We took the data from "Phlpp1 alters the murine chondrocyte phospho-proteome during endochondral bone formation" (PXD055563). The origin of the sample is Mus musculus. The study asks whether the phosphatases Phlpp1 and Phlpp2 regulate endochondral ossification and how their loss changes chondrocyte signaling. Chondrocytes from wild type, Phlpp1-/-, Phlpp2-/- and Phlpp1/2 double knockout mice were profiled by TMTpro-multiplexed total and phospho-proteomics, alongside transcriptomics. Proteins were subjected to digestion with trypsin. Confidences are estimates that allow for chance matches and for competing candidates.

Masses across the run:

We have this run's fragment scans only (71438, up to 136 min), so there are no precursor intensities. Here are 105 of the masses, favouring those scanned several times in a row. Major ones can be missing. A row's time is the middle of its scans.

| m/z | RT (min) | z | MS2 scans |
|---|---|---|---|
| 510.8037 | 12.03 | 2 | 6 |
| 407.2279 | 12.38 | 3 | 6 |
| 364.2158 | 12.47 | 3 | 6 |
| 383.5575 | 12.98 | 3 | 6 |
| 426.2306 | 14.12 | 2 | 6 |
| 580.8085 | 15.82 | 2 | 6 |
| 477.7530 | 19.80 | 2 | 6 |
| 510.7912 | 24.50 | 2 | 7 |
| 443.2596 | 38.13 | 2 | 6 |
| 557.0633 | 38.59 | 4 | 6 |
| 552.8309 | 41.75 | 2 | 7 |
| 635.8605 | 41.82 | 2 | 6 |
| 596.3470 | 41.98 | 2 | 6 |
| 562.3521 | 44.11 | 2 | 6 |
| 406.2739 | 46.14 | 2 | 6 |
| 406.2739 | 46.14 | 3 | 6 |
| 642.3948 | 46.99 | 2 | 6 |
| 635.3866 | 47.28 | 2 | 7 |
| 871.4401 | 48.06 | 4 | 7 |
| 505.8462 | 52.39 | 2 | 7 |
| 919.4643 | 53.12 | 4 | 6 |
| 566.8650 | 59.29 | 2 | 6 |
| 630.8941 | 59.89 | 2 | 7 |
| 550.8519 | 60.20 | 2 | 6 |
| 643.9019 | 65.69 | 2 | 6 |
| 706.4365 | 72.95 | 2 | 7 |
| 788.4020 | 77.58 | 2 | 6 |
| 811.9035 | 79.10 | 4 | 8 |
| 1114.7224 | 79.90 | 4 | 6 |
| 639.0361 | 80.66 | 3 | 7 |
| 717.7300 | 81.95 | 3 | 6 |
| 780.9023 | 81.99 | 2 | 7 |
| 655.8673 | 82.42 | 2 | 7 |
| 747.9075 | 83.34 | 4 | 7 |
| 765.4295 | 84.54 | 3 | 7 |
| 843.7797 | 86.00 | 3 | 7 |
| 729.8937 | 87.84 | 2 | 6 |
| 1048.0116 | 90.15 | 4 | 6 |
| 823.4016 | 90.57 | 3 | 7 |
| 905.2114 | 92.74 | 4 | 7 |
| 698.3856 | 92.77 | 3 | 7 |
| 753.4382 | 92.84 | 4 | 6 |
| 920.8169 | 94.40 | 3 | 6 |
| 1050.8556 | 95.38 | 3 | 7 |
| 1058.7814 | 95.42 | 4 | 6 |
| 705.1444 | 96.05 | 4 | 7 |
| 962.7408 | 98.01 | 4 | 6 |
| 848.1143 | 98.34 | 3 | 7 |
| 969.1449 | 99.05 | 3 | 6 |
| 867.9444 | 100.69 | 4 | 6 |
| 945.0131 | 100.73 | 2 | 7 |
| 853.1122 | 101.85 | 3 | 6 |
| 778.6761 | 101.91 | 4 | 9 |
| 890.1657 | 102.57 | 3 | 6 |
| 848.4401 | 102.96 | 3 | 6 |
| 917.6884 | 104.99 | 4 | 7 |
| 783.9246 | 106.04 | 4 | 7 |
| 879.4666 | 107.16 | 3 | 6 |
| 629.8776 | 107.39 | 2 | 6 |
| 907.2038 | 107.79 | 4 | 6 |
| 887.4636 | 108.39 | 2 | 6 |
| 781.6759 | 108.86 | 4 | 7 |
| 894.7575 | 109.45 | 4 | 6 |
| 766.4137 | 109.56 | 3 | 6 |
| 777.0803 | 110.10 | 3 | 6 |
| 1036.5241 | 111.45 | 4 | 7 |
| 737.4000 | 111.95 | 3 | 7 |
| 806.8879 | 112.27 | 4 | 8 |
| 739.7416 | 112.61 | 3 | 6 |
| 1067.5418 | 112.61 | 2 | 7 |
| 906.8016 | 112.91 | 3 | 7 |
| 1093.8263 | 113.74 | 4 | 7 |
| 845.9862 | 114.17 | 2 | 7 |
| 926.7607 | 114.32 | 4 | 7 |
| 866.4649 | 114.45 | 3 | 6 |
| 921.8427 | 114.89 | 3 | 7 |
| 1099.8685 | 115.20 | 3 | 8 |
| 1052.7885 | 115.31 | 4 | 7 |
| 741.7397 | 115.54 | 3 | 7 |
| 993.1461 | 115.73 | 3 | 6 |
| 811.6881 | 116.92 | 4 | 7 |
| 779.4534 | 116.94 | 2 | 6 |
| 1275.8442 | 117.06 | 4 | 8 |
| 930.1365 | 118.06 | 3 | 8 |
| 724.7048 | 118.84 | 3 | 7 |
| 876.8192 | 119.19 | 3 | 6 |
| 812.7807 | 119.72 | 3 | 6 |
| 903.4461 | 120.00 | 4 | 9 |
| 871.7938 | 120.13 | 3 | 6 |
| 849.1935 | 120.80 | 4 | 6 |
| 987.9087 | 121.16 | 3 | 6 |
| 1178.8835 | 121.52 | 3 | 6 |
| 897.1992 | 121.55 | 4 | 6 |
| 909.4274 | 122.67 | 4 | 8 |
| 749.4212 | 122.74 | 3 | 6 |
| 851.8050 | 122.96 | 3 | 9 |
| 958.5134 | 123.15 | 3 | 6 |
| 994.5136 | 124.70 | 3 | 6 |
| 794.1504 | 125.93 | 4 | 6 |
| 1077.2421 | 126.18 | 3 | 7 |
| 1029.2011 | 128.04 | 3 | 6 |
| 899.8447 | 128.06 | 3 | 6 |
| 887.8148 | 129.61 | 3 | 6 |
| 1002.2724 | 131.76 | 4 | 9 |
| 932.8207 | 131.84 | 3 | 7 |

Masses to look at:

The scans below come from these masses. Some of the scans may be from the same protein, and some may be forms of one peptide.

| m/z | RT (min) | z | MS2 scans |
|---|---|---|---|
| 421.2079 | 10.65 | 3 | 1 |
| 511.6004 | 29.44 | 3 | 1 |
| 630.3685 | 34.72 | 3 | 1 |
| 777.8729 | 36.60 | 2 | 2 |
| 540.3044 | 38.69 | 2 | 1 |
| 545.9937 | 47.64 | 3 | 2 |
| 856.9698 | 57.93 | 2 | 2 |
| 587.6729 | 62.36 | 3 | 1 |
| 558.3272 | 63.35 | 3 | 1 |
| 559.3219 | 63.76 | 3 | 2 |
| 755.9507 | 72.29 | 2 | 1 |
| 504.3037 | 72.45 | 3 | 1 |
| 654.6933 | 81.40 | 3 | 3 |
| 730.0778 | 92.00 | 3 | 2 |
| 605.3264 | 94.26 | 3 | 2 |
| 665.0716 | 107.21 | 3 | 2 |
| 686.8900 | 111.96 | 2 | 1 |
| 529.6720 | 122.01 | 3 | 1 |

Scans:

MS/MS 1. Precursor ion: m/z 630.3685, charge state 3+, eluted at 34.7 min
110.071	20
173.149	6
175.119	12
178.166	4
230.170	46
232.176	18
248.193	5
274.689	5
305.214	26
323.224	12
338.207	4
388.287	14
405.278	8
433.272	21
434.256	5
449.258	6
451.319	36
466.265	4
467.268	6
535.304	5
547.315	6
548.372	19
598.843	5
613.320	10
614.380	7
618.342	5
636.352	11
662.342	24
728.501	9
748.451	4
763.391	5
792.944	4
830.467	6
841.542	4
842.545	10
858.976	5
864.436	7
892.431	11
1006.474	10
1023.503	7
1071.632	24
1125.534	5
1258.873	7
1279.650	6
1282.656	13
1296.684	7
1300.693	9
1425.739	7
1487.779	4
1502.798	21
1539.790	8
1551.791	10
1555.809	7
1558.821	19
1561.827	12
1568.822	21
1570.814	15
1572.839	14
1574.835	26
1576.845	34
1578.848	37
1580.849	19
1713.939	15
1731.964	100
Sequences that fit:
  [TMTpro]-QNDTENK[TMTpro]K[TMTpro] (confidence 0.90)
Source protein: Inositol 1,4,5-trisphosphate-gated calcium channel ITPR3 (Itpr3, P70227)
Annotated peaks:
- y1, 451.319
- cleaved tag, 305.214
- b3, 662.342
- b1, 433.272
- b5, 892.431
- b6, 1006.474
- a1, 405.278
- y5++, 614.380
- a5, 864.436
- b2, 547.315
- b4, 763.391

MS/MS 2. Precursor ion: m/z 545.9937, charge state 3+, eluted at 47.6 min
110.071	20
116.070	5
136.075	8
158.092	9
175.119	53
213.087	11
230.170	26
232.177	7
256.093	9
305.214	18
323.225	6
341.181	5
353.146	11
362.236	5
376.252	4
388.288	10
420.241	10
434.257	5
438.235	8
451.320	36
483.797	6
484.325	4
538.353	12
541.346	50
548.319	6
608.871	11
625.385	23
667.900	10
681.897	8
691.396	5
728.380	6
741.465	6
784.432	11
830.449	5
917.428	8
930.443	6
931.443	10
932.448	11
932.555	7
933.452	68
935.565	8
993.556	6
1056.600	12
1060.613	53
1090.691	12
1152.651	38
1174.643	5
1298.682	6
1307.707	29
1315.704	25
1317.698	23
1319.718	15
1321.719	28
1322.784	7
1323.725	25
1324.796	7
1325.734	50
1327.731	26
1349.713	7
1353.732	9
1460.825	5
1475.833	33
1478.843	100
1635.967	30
Sequences that fit:
  [TMTpro]-DK[TMTpro]GGEGPLVR (confidence 0.99)
Source protein: Inositol 1,4,5-trisphosphate-gated calcium channel ITPR3 (Itpr3, P70227)
Annotated peaks:
- y1, 175.119
- y5, 541.346
- b6, 1152.651
- p, 1635.967
- cleaved tag, 305.214
- y9++, 608.871
- y8, 784.432
- b1, 420.241
- y1-NH3, 158.092
- b8++, 681.897
- b4++, 483.797
- b5++, 548.319
- y4, 484.325

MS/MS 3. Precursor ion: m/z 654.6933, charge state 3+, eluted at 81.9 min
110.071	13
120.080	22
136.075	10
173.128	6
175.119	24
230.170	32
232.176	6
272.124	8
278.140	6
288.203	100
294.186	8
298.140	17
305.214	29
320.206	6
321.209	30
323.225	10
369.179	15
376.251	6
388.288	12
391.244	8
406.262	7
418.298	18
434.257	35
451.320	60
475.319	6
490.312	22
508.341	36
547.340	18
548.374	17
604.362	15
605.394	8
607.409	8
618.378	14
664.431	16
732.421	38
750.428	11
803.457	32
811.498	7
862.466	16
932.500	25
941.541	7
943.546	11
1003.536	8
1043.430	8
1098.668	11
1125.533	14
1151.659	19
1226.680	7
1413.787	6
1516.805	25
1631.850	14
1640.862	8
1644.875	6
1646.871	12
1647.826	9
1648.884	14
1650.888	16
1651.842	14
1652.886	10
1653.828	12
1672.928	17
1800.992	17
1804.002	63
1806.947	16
Sequences that fit:
  [TMTpro]-IGEQAEAM[Oxidation]FGVGK[TMTpro] via the M+1 peak (confidence 0.99)
Source protein: Inositol 1,4,5-trisphosphate-gated calcium channel ITPR3 (Itpr3, P70227)
Annotated peaks:
- y1, 451.320
- b4, 732.421
- y2, 508.341
- b5, 803.457
- cleaved tag, 305.214
- b6, 932.500
- immonium F, 120.080
- b1, 418.298
- y4, 664.431
- b3, 604.362
- int AEA, 272.124
- b7, 1003.536
- y3, 607.409
- y5, 811.498
- b2, 475.319

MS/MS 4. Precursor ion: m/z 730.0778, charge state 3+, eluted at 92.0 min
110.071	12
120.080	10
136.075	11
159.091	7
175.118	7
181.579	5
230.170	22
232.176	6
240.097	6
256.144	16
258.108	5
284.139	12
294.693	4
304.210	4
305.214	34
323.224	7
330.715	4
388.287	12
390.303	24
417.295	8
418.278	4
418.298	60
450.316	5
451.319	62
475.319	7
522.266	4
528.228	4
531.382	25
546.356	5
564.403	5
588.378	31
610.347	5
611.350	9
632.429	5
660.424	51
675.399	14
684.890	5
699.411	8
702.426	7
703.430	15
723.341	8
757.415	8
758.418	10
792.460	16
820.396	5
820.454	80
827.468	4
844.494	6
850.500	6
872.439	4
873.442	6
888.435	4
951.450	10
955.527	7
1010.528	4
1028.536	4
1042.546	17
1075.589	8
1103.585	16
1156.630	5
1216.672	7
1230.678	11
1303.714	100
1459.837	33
Sequences that fit:
  [TMTpro]-LLEC[Carbamidomethyl]PWLQQQHK[TMTpro] (confidence 0.99)
Source protein: Inositol 1,4,5-trisphosphate-gated calcium channel ITPR3 (Itpr3, P70227)
Annotated peaks:
- b4, 820.454
- y1, 451.319
- b1, 418.298
- b3, 660.424
- cleaved tag, 305.214
- y2, 588.378
- b2, 531.382
- a1, 390.303
- int PW-CO, 256.144
- b6, 1103.585
- a4, 792.460
- int PW, 284.139
- immonium H, 110.071
- y3-NH3, 699.411
- a6, 1075.589
- y5-NH3, 955.527
- b7, 1216.672
- immonium W, 159.091
- y4, 844.494
- a3, 632.429
- y8++, 684.890
- y4-NH3, 827.468
- y2++, 294.693
Further peaks fit a co-eluting peptide: [TMTpro]-IGLDFC[Carbamidomethyl]K[TMTpro], 2+, precursor 730.92. Ions: b2 475.319, y2 611.350, b4 703.430, y3 758.418, b5 850.500, y4 873.442, b6 1010.528

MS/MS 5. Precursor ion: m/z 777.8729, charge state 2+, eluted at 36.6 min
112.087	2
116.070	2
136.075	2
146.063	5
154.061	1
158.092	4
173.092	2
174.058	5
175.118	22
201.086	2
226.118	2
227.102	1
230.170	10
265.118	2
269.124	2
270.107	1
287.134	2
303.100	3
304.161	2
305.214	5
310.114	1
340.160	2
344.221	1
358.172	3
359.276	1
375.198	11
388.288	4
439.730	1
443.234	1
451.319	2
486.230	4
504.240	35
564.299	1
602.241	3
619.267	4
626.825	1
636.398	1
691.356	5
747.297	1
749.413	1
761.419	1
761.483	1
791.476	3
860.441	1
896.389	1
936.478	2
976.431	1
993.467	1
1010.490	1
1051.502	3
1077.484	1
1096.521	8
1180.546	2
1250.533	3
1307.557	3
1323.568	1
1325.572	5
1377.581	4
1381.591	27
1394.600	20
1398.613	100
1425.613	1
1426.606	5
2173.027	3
Sequences that fit:
  [Acetyl]-MESNK[TMTpro]DEAER (confidence 0.99)
Source protein: DnaJ homolog subfamily B member 12 (Dnajb12, Q9QYI4)
Annotated peaks:
- y4, 504.240
- y1, 175.118
- y3, 375.198
- b1, 174.058
- cleaved tag, 305.214
- a1, 146.063
- y5, 619.267
- y1-NH3, 158.092
- y4-H2O, 486.230
- b6, 1051.502
- b2, 303.100
- y3-NH3, 358.172
- y5-NH3, 602.241
- y2, 304.161
- b5, 936.478
- immonium R-NH3, 112.087
- b7, 1180.546
- y2-NH3, 287.134
- int SNK[TMTpro]D, 749.413
- y8++, 626.825

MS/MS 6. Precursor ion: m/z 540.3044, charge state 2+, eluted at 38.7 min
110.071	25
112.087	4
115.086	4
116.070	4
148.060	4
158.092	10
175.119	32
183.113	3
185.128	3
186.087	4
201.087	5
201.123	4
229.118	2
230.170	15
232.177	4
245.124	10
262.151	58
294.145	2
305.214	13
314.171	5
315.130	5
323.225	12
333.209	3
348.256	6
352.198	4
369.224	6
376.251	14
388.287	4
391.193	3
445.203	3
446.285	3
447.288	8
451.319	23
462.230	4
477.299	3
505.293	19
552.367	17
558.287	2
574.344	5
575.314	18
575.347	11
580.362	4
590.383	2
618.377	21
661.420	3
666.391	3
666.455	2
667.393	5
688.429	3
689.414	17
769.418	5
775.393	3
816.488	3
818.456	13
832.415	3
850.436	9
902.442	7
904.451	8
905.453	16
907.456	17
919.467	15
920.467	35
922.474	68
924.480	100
Sequences that fit:
  [TMTpro]-AELAESR (confidence 0.99)
Source protein: Isoform 2 of Tropomyosin alpha-3 chain (Tpm3, P21107-2) (or a close relative)
Annotated peaks:
- y2, 262.151
- y1, 175.119
- b3, 618.377
- b2, 505.293
- y5, 575.314
- b4, 689.414
- b1, 376.251
- cleaved tag, 305.214
- b5, 818.456
- y1-NH3, 158.092
- y2-NH3, 245.124
- a1, 348.256
- int ELA, 314.171
- y4, 462.230
- immonium R-NH3, 112.087
- y4-NH3, 445.203
- a2, 477.299
- a4, 661.420
- y3, 391.193
- y5-NH3, 558.287
- a3, 590.383
Further peaks fit a co-eluting peptide: [TMTpro]-AAQLQHSEK[TMTpro], 3+, precursor 540.65. Ions: b2 447.288, y1 451.319, b3 575.347, y2 580.362, y3 667.393, b4 688.429, b5 816.488

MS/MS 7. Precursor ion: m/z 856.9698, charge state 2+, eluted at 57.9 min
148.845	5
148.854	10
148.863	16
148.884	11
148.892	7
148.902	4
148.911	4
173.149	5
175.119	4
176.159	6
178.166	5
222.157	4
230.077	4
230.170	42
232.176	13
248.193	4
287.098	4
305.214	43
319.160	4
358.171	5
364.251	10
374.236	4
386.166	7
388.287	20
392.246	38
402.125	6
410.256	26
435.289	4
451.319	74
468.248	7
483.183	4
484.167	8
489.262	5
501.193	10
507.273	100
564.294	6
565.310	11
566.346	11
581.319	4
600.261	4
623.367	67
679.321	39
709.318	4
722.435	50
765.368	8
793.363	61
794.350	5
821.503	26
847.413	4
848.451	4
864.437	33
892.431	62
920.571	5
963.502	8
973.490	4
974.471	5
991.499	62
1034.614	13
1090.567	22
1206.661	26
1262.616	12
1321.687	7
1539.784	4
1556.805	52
Sequences that fit:
  [TMTpro]-SN[Deamidated]GDNVVVGDK[TMTpro] (confidence 0.99)
Source protein: Inositol 1,4,5-trisphosphate-gated calcium channel ITPR3 (Itpr3, P70227)
Annotated peaks:
- b2, 507.273
- y1, 451.319
- y3, 623.367
- b6, 892.431
- b7, 991.499
- b5, 793.363
- y4, 722.435
- cleaved tag, 305.214
- b4, 679.321
- b1, 392.246
- a6, 864.437
- y5, 821.503
- y9, 1206.661
- b8, 1090.567
- y7, 1034.614
- b10, 1262.616
- y2, 566.346
- a1, 364.251
- a7, 963.502
- a5, 765.368
- int GDNV, 386.166
- y10, 1321.687
- int N[Deamidated]GDN, 402.125
- b3, 564.294
- y6, 920.571
- b2-H2O, 489.262
- b7-NH3, 974.471
- int GDN, 287.098
- int DN, 230.077
- p-NH3++, 848.451
- b7-H2O, 973.490

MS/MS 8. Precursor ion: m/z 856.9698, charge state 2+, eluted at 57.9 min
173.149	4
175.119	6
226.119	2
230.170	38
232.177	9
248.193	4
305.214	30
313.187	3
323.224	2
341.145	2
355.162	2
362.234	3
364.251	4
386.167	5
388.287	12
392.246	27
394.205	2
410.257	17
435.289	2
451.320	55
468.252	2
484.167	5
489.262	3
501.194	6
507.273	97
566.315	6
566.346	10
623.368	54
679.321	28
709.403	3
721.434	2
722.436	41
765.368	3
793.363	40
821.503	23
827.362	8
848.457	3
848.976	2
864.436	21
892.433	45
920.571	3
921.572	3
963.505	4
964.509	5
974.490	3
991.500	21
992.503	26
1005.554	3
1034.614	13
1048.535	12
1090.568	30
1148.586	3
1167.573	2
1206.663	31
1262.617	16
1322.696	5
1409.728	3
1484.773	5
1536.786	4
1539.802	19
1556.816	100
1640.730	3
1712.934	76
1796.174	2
Same precursor as scan 7 and at about the same time. The peaks in common include scan 7's y1, y2, y3, y4, y5, y6, y7 and y9.
Sequences that fit:
  [TMTpro]-SN[Deamidated]GDNVVVGDK[TMTpro] (confidence 0.99)
Source protein: Inositol 1,4,5-trisphosphate-gated calcium channel ITPR3 (Itpr3, P70227)
Annotated peaks:
- b2, 507.273
- p, 1712.934
- y1, 451.320
- y3, 623.368
- b6, 892.433
- y4, 722.436
- b5, 793.363
- y9, 1206.663
- cleaved tag, 305.214
- b8, 1090.568
- b4, 679.321
- b1, 392.246
- b7 M+1, 992.503
- y5, 821.503
- a6, 864.436
- b7, 991.500
- b10, 1262.617
- y7, 1034.614
- y2, 566.346
- y8-H2O++, 566.315
- int GDNV, 386.167
- a1, 364.251
- a7, 963.505
- a5, 765.368
- y6 M+1, 921.572
- b2-H2O, 489.262
- p-NH3++, 848.457
- y6, 920.571
- int NVV, 313.187

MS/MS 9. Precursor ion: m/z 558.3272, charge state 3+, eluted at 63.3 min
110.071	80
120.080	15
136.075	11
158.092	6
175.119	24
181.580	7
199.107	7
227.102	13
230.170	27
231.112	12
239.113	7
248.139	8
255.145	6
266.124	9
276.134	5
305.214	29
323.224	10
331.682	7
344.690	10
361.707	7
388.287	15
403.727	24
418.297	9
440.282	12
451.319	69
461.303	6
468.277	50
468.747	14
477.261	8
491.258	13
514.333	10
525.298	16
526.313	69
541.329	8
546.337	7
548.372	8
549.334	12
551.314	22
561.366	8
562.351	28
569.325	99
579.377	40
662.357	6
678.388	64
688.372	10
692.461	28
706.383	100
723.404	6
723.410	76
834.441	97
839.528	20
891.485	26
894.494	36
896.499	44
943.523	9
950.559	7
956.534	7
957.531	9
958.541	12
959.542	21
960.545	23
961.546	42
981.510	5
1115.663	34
Sequences that fit:
  [TMTpro]-YTHQFLQK[TMTpro] (confidence 0.99)
Source protein: Inositol 1,4,5-trisphosphate-gated calcium channel ITPR3 (Itpr3, P70227)
Annotated peaks:
- b3, 706.383
- b2, 569.325
- b4, 834.441
- immonium H, 110.071
- y1, 451.319
- a3, 678.388
- b1, 468.277
- y2, 579.377
- cleaved tag, 305.214
- y3, 692.461
- y2-NH3, 562.351
- b2-H2O, 551.314
- y4, 839.528
- immonium F, 120.080
- b5++, 491.258
- a1, 440.282
- immonium Y, 136.075
- b3-H2O++, 344.690
- b3-H2O, 688.372
- int HQ, 266.124
- int QF-CO, 248.139
- a2, 541.329
- y2-H2O, 561.366
- y5-NH3, 950.559
- int TH, 239.113
- int QF, 276.134
- b5, 981.510

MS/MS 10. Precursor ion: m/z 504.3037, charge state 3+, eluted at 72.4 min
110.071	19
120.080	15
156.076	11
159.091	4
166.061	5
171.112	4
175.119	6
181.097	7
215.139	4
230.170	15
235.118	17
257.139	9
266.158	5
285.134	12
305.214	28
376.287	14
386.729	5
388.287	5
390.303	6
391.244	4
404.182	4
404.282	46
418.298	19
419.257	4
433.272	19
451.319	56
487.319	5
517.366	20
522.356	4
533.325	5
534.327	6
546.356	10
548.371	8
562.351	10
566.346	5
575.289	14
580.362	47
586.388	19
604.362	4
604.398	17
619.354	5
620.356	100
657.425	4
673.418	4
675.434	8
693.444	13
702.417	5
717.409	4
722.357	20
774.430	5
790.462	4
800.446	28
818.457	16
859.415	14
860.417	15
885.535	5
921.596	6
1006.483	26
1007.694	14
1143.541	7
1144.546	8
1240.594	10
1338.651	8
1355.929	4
Sequences that fit:
  [TMTpro]-LSDPTLEK[TMTpro] (confidence 0.99)
Source protein: Inositol 1,4,5-trisphosphate-gated calcium channel ITPR3 (Itpr3, P70227)
Annotated peaks:
- b3, 620.356
- y1, 451.319
- y2, 580.362
- cleaved tag, 305.214
- b5-H2O, 800.446
- b1, 418.298
- b5, 818.457
- y3, 693.444
- y2-H2O, 562.351
- y3-H2O, 675.434
- a1, 390.303
- b2-H2O, 487.319
- b4, 717.409
- a5, 790.462

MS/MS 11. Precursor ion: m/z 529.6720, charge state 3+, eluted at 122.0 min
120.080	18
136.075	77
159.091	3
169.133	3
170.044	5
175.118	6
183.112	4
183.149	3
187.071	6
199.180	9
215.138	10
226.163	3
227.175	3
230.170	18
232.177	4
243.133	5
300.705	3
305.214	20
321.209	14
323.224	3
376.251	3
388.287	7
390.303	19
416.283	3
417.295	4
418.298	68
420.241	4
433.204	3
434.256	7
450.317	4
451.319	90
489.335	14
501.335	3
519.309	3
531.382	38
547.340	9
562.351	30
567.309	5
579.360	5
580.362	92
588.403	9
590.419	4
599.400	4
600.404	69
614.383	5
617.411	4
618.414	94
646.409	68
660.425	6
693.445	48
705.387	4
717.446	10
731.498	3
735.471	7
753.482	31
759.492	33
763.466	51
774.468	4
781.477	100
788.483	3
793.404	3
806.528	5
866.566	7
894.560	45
Sequences that fit:
  [TMTpro]-LLLSYLEK[TMTpro] (confidence 0.75)
  [TMTpro]-LLSLYLEK[TMTpro] (confidence 0.25)
Source protein: Cohesin subunit SA-3 (Stag3, O70576), if the peptide is right
Annotated peaks for the leading candidate:
- y2, 580.362
- y1, 451.319
- immonium Y, 136.075
- b1, 418.298
- y3, 693.445
- b5, 894.560
- b2, 531.382
- y2-H2O, 562.351
- cleaved tag, 305.214
- a1, 390.303
- int LE-CO, 215.138
- int LL-CO, 199.180
- a5, 866.566
- int LE, 243.133
- y4-NH3++, 420.241
- int LL, 227.175
- b4, 731.498
- y1++, 226.163

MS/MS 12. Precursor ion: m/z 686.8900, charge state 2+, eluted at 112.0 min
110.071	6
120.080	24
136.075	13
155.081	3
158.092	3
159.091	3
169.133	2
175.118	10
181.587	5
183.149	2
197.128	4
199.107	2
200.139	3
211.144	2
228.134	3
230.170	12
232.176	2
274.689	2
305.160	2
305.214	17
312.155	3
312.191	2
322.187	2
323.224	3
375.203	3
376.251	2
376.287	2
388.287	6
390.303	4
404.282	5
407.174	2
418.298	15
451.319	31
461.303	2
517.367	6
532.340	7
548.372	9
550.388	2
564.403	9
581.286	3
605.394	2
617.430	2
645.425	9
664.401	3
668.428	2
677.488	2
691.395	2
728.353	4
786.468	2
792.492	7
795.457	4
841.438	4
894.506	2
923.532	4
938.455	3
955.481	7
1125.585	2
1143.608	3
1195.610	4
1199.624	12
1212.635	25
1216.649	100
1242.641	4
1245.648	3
Sequences that fit:
  [TMTpro]-INLFMQFR (confidence 0.99)
Source protein: Inositol 1,4,5-trisphosphate-gated calcium channel ITPR3 (Itpr3, P70227)
Annotated peaks:
- immonium F, 120.080
- cleaved tag, 305.214
- b1, 418.298
- y1, 175.118
- b3, 645.425
- b2, 532.340
- y7, 955.481
- b4, 792.492
- y5, 728.353
- b5, 923.532
- y6, 841.438
- a1, 390.303
- y1-NH3, 158.092
- y7-NH3, 938.455
- int NLF, 375.203
- y4, 581.286
- y2-NH3, 305.160
- y2, 322.187
- a3, 617.430
- int FMQ, 407.174

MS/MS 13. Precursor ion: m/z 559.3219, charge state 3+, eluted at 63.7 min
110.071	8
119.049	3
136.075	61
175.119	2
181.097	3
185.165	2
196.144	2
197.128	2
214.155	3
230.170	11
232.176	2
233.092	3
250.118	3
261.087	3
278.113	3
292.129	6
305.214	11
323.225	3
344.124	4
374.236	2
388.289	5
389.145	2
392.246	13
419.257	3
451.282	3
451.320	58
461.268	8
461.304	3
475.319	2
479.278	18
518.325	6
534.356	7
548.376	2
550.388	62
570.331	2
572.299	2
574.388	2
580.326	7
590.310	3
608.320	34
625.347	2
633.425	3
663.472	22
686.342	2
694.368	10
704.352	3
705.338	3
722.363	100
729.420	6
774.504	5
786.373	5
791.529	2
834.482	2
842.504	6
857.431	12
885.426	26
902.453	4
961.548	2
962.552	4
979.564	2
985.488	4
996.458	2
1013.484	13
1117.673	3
Sequences that fit:
  [TMTpro]-SSENYQIVK[TMTpro] (confidence 0.99)
Source protein: Inositol 1,4,5-trisphosphate-gated calcium channel ITPR3 (Itpr3, P70227)
Annotated peaks:
- b4, 722.363
- y2, 550.388
- immonium Y, 136.075
- y1, 451.320
- b3, 608.320
- b5, 885.426
- y3, 663.472
- b2, 479.278
- b1, 392.246
- b6, 1013.484
- a5, 857.431
- cleaved tag, 305.214
- a4, 694.368
- b2-H2O, 461.268
- a3, 580.326
- int YQ, 292.129
- y4-NH3, 774.504
- a6, 985.488
- b4-H2O, 704.352
- int NY-CO, 250.118
- int NY, 278.113
- b3-H2O, 590.310
- a2, 451.282
- b4-NH3, 705.338
- y4, 791.529
- b6-NH3, 996.458

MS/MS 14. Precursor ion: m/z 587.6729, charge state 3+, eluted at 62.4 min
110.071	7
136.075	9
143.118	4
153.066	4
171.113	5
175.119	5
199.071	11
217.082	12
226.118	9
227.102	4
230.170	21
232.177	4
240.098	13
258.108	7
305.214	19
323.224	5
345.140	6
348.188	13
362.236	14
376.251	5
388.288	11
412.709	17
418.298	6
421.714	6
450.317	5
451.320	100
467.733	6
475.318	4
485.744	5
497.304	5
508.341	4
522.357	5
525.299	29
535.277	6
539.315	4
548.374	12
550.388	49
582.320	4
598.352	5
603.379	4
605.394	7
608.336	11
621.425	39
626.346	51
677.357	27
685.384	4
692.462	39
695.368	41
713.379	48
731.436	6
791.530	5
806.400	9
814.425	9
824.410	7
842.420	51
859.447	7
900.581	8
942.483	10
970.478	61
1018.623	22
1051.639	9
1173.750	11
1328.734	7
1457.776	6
Sequences that fit:
  [TMTpro]-GYTSEQVAAVK[TMTpro] (confidence 0.99)
Source protein: DnaJ homolog subfamily B member 12 (Dnajb12, Q9QYI4)
Annotated peaks:
- y1, 451.320
- b6, 970.478
- b5, 842.420
- b3, 626.346
- y2, 550.388
- b4, 713.379
- b4-H2O, 695.368
- y3, 621.425
- y4, 692.462
- b2, 525.299
- cleaved tag, 305.214
- b1, 362.236
- int EQ-H2O, 240.098
- int SE, 217.082
- b3-H2O, 608.336
- int SE-H2O, 199.071
- a6, 942.483
- a5, 814.425
- immonium Y, 136.075
- b5-H2O, 824.410
- int EQ, 258.108
- int SEQ, 345.140
- y5, 791.530
- a2, 497.304
- a3, 598.352
- int VA, 171.113
- int VA-CO, 143.118
- a4, 685.384

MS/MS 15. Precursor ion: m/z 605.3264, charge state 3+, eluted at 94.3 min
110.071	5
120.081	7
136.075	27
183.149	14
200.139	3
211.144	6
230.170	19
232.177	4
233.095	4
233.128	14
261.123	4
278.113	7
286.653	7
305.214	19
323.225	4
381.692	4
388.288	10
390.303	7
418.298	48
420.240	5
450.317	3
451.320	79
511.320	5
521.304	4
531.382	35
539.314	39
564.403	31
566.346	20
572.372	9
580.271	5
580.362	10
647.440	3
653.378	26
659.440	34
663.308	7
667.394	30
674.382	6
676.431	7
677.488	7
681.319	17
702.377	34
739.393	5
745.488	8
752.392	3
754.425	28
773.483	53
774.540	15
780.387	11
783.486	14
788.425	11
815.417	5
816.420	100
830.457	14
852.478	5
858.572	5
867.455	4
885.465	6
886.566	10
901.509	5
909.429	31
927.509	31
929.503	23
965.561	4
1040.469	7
Sequences that fit:
  [TMTpro]-SFYNLMTSDK[TMTpro] (confidence 0.99)
Source protein: Inositol 1,4,5-trisphosphate-gated calcium channel ITPR3 (Itpr3, P70227)
Annotated peaks:
- b4, 816.420
- y1, 451.320
- b2, 539.314
- b3, 702.377
- y4, 754.425
- immonium Y, 136.075
- y3, 653.378
- b5, 929.503
- y2, 566.346
- cleaved tag, 305.214
- a4, 788.425
- immonium F, 120.081
- a3, 674.382
- y5, 885.465
- a5, 901.509
- a2, 511.320
- y5-H2O, 867.455
- b2-H2O, 521.304
Further peaks fit a co-eluting peptide: [TMTpro]-DC[Carbamidomethyl]TVEMPILK[TMTpro], 3+, precursor 605.34. Ions: y2 564.403, b2 580.271, y3 677.488, b3 681.319, y4 774.540, b4 780.387, b5 909.429, b6 1040.469

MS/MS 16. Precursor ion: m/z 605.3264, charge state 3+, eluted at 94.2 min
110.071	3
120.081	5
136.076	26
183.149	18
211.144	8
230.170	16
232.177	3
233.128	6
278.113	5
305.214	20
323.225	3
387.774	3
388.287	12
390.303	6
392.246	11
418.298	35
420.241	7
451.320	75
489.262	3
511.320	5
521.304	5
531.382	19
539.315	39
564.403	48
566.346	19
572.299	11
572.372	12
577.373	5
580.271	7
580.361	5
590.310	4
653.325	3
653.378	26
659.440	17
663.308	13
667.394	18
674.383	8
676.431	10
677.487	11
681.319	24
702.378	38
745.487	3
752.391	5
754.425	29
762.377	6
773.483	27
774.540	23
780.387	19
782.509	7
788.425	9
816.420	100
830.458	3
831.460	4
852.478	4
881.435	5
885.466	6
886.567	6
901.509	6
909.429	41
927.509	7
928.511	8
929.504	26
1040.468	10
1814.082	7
The same precursor as scan 15 and at about the same time. The peaks in common include scan 15's b3, b4, b5, y1, y2, y3, y4 and y5.
Sequences that fit:
  [TMTpro]-SFYNLMTSDK[TMTpro] (confidence 0.99)
Source protein: Inositol 1,4,5-trisphosphate-gated calcium channel ITPR3 (Itpr3, P70227)
Annotated peaks:
- b4, 816.420
- y1, 451.320
- b2, 539.315
- b3, 702.378
- y4, 754.425
- b5, 929.504
- immonium Y, 136.076
- y3, 653.378
- cleaved tag, 305.214
- y2, 566.346
- b1, 392.246
- a4, 788.425
- a3, 674.383
- y5, 885.466
- a5, 901.509
- immonium F, 120.081
- a2, 511.320
- int YN, 278.113
- b2-H2O, 521.304
Further peaks fit a co-eluting peptide: [TMTpro]-DC[Carbamidomethyl]TVEMPILK[TMTpro], 3+, precursor 605.34. Ions: y2 564.403, b2 580.271, y3 677.487, b3 681.319, y4 774.540, b4 780.387, b5 909.429, b6 1040.468

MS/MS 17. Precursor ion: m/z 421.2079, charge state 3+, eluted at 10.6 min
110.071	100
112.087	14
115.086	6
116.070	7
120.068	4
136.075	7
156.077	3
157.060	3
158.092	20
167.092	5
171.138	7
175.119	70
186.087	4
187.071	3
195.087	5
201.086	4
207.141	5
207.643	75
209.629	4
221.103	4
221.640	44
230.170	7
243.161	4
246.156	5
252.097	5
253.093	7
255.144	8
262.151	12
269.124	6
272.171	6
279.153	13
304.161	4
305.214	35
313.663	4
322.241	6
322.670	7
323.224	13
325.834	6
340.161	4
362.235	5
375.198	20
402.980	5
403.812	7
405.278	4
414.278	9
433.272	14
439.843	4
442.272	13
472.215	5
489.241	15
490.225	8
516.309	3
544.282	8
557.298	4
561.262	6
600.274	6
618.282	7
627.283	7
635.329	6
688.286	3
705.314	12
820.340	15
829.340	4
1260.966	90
Sequences that fit:
  [TMTpro]-HDSENAER (confidence 0.99)
Source protein: Inositol 1,4,5-trisphosphate-gated calcium channel ITPR3 (Itpr3, P70227) (or a close relative)
Annotated peaks:
- immonium H, 110.071
- y1, 175.119
- b1++, 221.640
- cleaved tag, 305.214
- y3, 375.198
- y1-NH3, 158.092
- y7, 820.340
- y4, 489.241
- immonium R-NH3, 112.087
- b1, 442.272
- b2++, 279.153
- y6, 705.314
- a1, 414.278
- b3++, 322.670
- y5, 618.282
- y5-H2O, 600.274
- y4-NH3, 472.215
- y2, 304.161
- int NA, 186.087
- b3-H2O++, 313.663
- int AE, 201.086
- b2, 557.298
- y6-NH3, 688.286

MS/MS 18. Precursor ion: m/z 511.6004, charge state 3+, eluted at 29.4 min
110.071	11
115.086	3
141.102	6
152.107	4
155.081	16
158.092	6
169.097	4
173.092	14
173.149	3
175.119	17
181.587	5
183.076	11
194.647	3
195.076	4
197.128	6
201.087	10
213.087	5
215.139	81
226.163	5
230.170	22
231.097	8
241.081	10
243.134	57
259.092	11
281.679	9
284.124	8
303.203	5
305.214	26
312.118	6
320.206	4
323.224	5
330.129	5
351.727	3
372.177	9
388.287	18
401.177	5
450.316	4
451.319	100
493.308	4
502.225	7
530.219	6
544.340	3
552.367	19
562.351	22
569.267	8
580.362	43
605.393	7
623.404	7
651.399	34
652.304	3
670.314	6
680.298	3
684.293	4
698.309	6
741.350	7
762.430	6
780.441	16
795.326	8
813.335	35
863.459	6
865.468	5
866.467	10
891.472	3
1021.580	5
Sequences that fit:
  EDREPADPATK[TMTpro] (confidence 0.99)
Source protein: Inositol 1,4,5-trisphosphate-gated calcium channel ITPR3 (Itpr3, P70227)
Annotated peaks:
- y1, 451.319
- b7, 813.335
- cleaved tag, 305.214
- y2, 552.367
- int PAD, 284.124
- b7-H2O, 795.326
- a4, 502.225
- y3, 623.404
- y3-H2O, 605.393
- a6, 670.314
- b6, 698.309
- b4, 530.219
- b3, 401.177
- y3-H2O++, 303.203
- y1++, 226.163
- y4-H2O++, 351.727
- b6-H2O, 680.298

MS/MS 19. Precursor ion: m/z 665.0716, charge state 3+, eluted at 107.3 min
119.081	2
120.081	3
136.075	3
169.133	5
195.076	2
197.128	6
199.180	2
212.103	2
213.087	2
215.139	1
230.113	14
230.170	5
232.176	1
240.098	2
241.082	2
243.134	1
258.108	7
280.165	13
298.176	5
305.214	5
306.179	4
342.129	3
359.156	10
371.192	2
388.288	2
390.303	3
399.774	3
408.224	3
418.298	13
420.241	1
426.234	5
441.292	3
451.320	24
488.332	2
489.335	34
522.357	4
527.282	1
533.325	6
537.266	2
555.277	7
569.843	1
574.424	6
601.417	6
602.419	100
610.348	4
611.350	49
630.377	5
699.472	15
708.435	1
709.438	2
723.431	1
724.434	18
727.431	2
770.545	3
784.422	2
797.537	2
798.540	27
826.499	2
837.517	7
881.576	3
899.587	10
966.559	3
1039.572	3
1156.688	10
Sequences that fit:
  [TMTpro]-IAIPVTQELIC[Carbamidomethyl]K[TMTpro] (confidence 0.99)
Source protein: Inositol 1,4,5-trisphosphate-gated calcium channel ITPR3 (Itpr3, P70227)
Annotated peaks:
- b3, 602.419
- y2, 611.350
- b2, 489.335
- b5, 798.540
- y1, 451.320
- y3, 724.434
- b4, 699.472
- int TQ, 230.113
- int PVT-H2O, 280.165
- b1, 418.298
- int TQE, 359.156
- b6, 899.587
- b8, 1156.688
- int PVTQE, 555.277
- y4, 837.517
- int QE, 258.108
- a3, 574.424
- int PV, 197.128
- cleaved tag, 305.214
- int PV-CO, 169.133
- int PVT, 298.176
- int PVTQ, 426.234
- y2++, 306.179
- a1, 390.303
- b6-H2O, 881.576
- y5, 966.559
- a5, 770.545
- int QE-H2O, 240.098
- int TQ-H2O, 212.103
- int QEL, 371.192
- int EL-CO, 215.139
- int EL, 243.134

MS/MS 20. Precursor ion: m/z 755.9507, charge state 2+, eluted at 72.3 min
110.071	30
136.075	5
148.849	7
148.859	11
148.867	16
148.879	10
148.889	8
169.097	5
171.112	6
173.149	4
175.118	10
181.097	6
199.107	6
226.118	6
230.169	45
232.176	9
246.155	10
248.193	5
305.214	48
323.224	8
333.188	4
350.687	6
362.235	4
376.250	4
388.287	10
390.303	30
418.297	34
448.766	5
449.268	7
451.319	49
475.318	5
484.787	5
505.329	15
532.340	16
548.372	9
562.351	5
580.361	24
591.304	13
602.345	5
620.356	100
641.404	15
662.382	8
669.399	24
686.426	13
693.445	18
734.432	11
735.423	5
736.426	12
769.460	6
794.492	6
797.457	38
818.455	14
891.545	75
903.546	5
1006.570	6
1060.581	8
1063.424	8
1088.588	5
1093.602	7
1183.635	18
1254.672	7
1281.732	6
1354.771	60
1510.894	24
Same neutral mass as scan 10, at another charge and at about the same time. Shared peaks include that scan's b1, b3, b5, y1, y2 and y3.
Sequences that fit:
  [TMTpro]-LSDPTLEK[TMTpro] (confidence 0.99)
Source protein: Inositol 1,4,5-trisphosphate-gated calcium channel ITPR3 (Itpr3, P70227)
Annotated peaks:
- b3, 620.356
- y5, 891.545
- y1, 451.319
- cleaved tag, 305.214
- b1, 418.297
- a1, 390.303
- p, 1510.894
- y2, 580.361
- y3, 693.445
- b2, 505.329
- b5, 818.455
- b7, 1060.581
- y7, 1093.602
- y4, 794.492
- y6, 1006.570
- y2-H2O, 562.351
- b3-H2O, 602.345

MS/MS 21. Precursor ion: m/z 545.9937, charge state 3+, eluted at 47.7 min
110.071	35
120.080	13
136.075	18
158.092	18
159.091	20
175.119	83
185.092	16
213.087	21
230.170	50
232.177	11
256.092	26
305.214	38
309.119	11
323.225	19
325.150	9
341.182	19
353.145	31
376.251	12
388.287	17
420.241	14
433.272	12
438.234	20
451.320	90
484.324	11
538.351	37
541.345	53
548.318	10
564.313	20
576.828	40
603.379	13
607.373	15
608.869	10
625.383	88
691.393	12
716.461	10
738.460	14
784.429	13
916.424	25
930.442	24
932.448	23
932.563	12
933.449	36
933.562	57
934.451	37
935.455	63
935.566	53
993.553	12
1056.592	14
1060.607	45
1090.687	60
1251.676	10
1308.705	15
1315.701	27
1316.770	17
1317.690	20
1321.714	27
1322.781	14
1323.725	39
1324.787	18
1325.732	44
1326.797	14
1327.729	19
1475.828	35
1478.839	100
Same precursor as scan 2 and at about the same time. The peaks in common include scan 2's b1, b5++, y1, y4, y5, y8 and y9++.
Sequences that fit:
  [TMTpro]-DK[TMTpro]GGEGPLVR (confidence 0.90)
Source protein: Inositol 1,4,5-trisphosphate-gated calcium channel ITPR3 (Itpr3, P70227)
Annotated peaks:
- y1, 175.119
- y5, 541.345
- b6++, 576.828
- cleaved tag, 305.214
- y1-NH3, 158.092
- b1, 420.241
- y8, 784.429
- y4, 484.324
- b5++, 548.318
- y9++, 608.869

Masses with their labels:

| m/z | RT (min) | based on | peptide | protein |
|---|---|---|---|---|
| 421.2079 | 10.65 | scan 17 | [TMTpro]-HDSENAER | Itpr3 (or a close relative) |
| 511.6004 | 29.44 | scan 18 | EDREPADPATK[TMTpro] | Itpr3 |
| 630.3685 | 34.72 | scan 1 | [TMTpro]-QNDTENK[TMTpro]K[TMTpro] | Itpr3 |
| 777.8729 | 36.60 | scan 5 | [Acetyl]-MESNK[TMTpro]DEAER | Dnajb12 |
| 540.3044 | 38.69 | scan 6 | [TMTpro]-AELAESR | Tpm3 (or a close relative) |
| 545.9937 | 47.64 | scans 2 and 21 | [TMTpro]-DK[TMTpro]GGEGPLVR | Itpr3 |
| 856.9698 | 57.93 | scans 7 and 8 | [TMTpro]-SN[Deamidated]GDNVVVGDK[TMTpro] | Itpr3 |
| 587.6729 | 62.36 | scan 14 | [TMTpro]-GYTSEQVAAVK[TMTpro] | Dnajb12 |
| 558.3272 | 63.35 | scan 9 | [TMTpro]-YTHQFLQK[TMTpro] | Itpr3 |
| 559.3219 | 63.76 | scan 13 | [TMTpro]-SSENYQIVK[TMTpro] | Itpr3 |
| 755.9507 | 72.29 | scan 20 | [TMTpro]-LSDPTLEK[TMTpro] | Itpr3 |
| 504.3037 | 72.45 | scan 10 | [TMTpro]-LSDPTLEK[TMTpro] | Itpr3 |
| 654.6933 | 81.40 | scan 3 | [TMTpro]-IGEQAEAM[Oxidation]FGVGK[TMTpro] via the M+1 peak | Itpr3 |
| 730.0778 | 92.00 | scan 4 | [TMTpro]-LLEC[Carbamidomethyl]PWLQQQHK[TMTpro] | Itpr3 |
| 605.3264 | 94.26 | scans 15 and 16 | [TMTpro]-SFYNLMTSDK[TMTpro] | Itpr3 |
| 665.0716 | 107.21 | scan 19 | [TMTpro]-IAIPVTQELIC[Carbamidomethyl]K[TMTpro] | Itpr3 |
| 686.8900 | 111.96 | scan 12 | [TMTpro]-INLFMQFR | Itpr3 |
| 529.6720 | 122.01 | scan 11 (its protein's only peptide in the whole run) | [TMTpro]-LLLSYLEK[TMTpro] (uncertain) | Stag3, if the peptide is right (rests on one peptide) |

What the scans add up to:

- Scans 1, 2, 3, 4, 7, 8, 9, 10, 12, 13, 15, 16, 17, 18, 19, 20 and 21: 13 peptides of Inositol 1,4,5-trisphosphate-gated calcium channel ITPR3 (Itpr3, P70227). These scans cover residues 103-110, 172-182, 221-228, 528-537, 643-654, 1028-1040, 1165-1173, 1227-1234, 1459-1466, 1508-1519, 1771-1780, 1817-1827 and 2007-2014 of its 2670 residues. 1 of the peptides could also come from a close relative.
- Scans 5 and 14: 2 peptides of DnaJ homolog subfamily B member 12 (Dnajb12, Q9QYI4). These scans cover residues 1-10 and 94-104 of its 376 residues.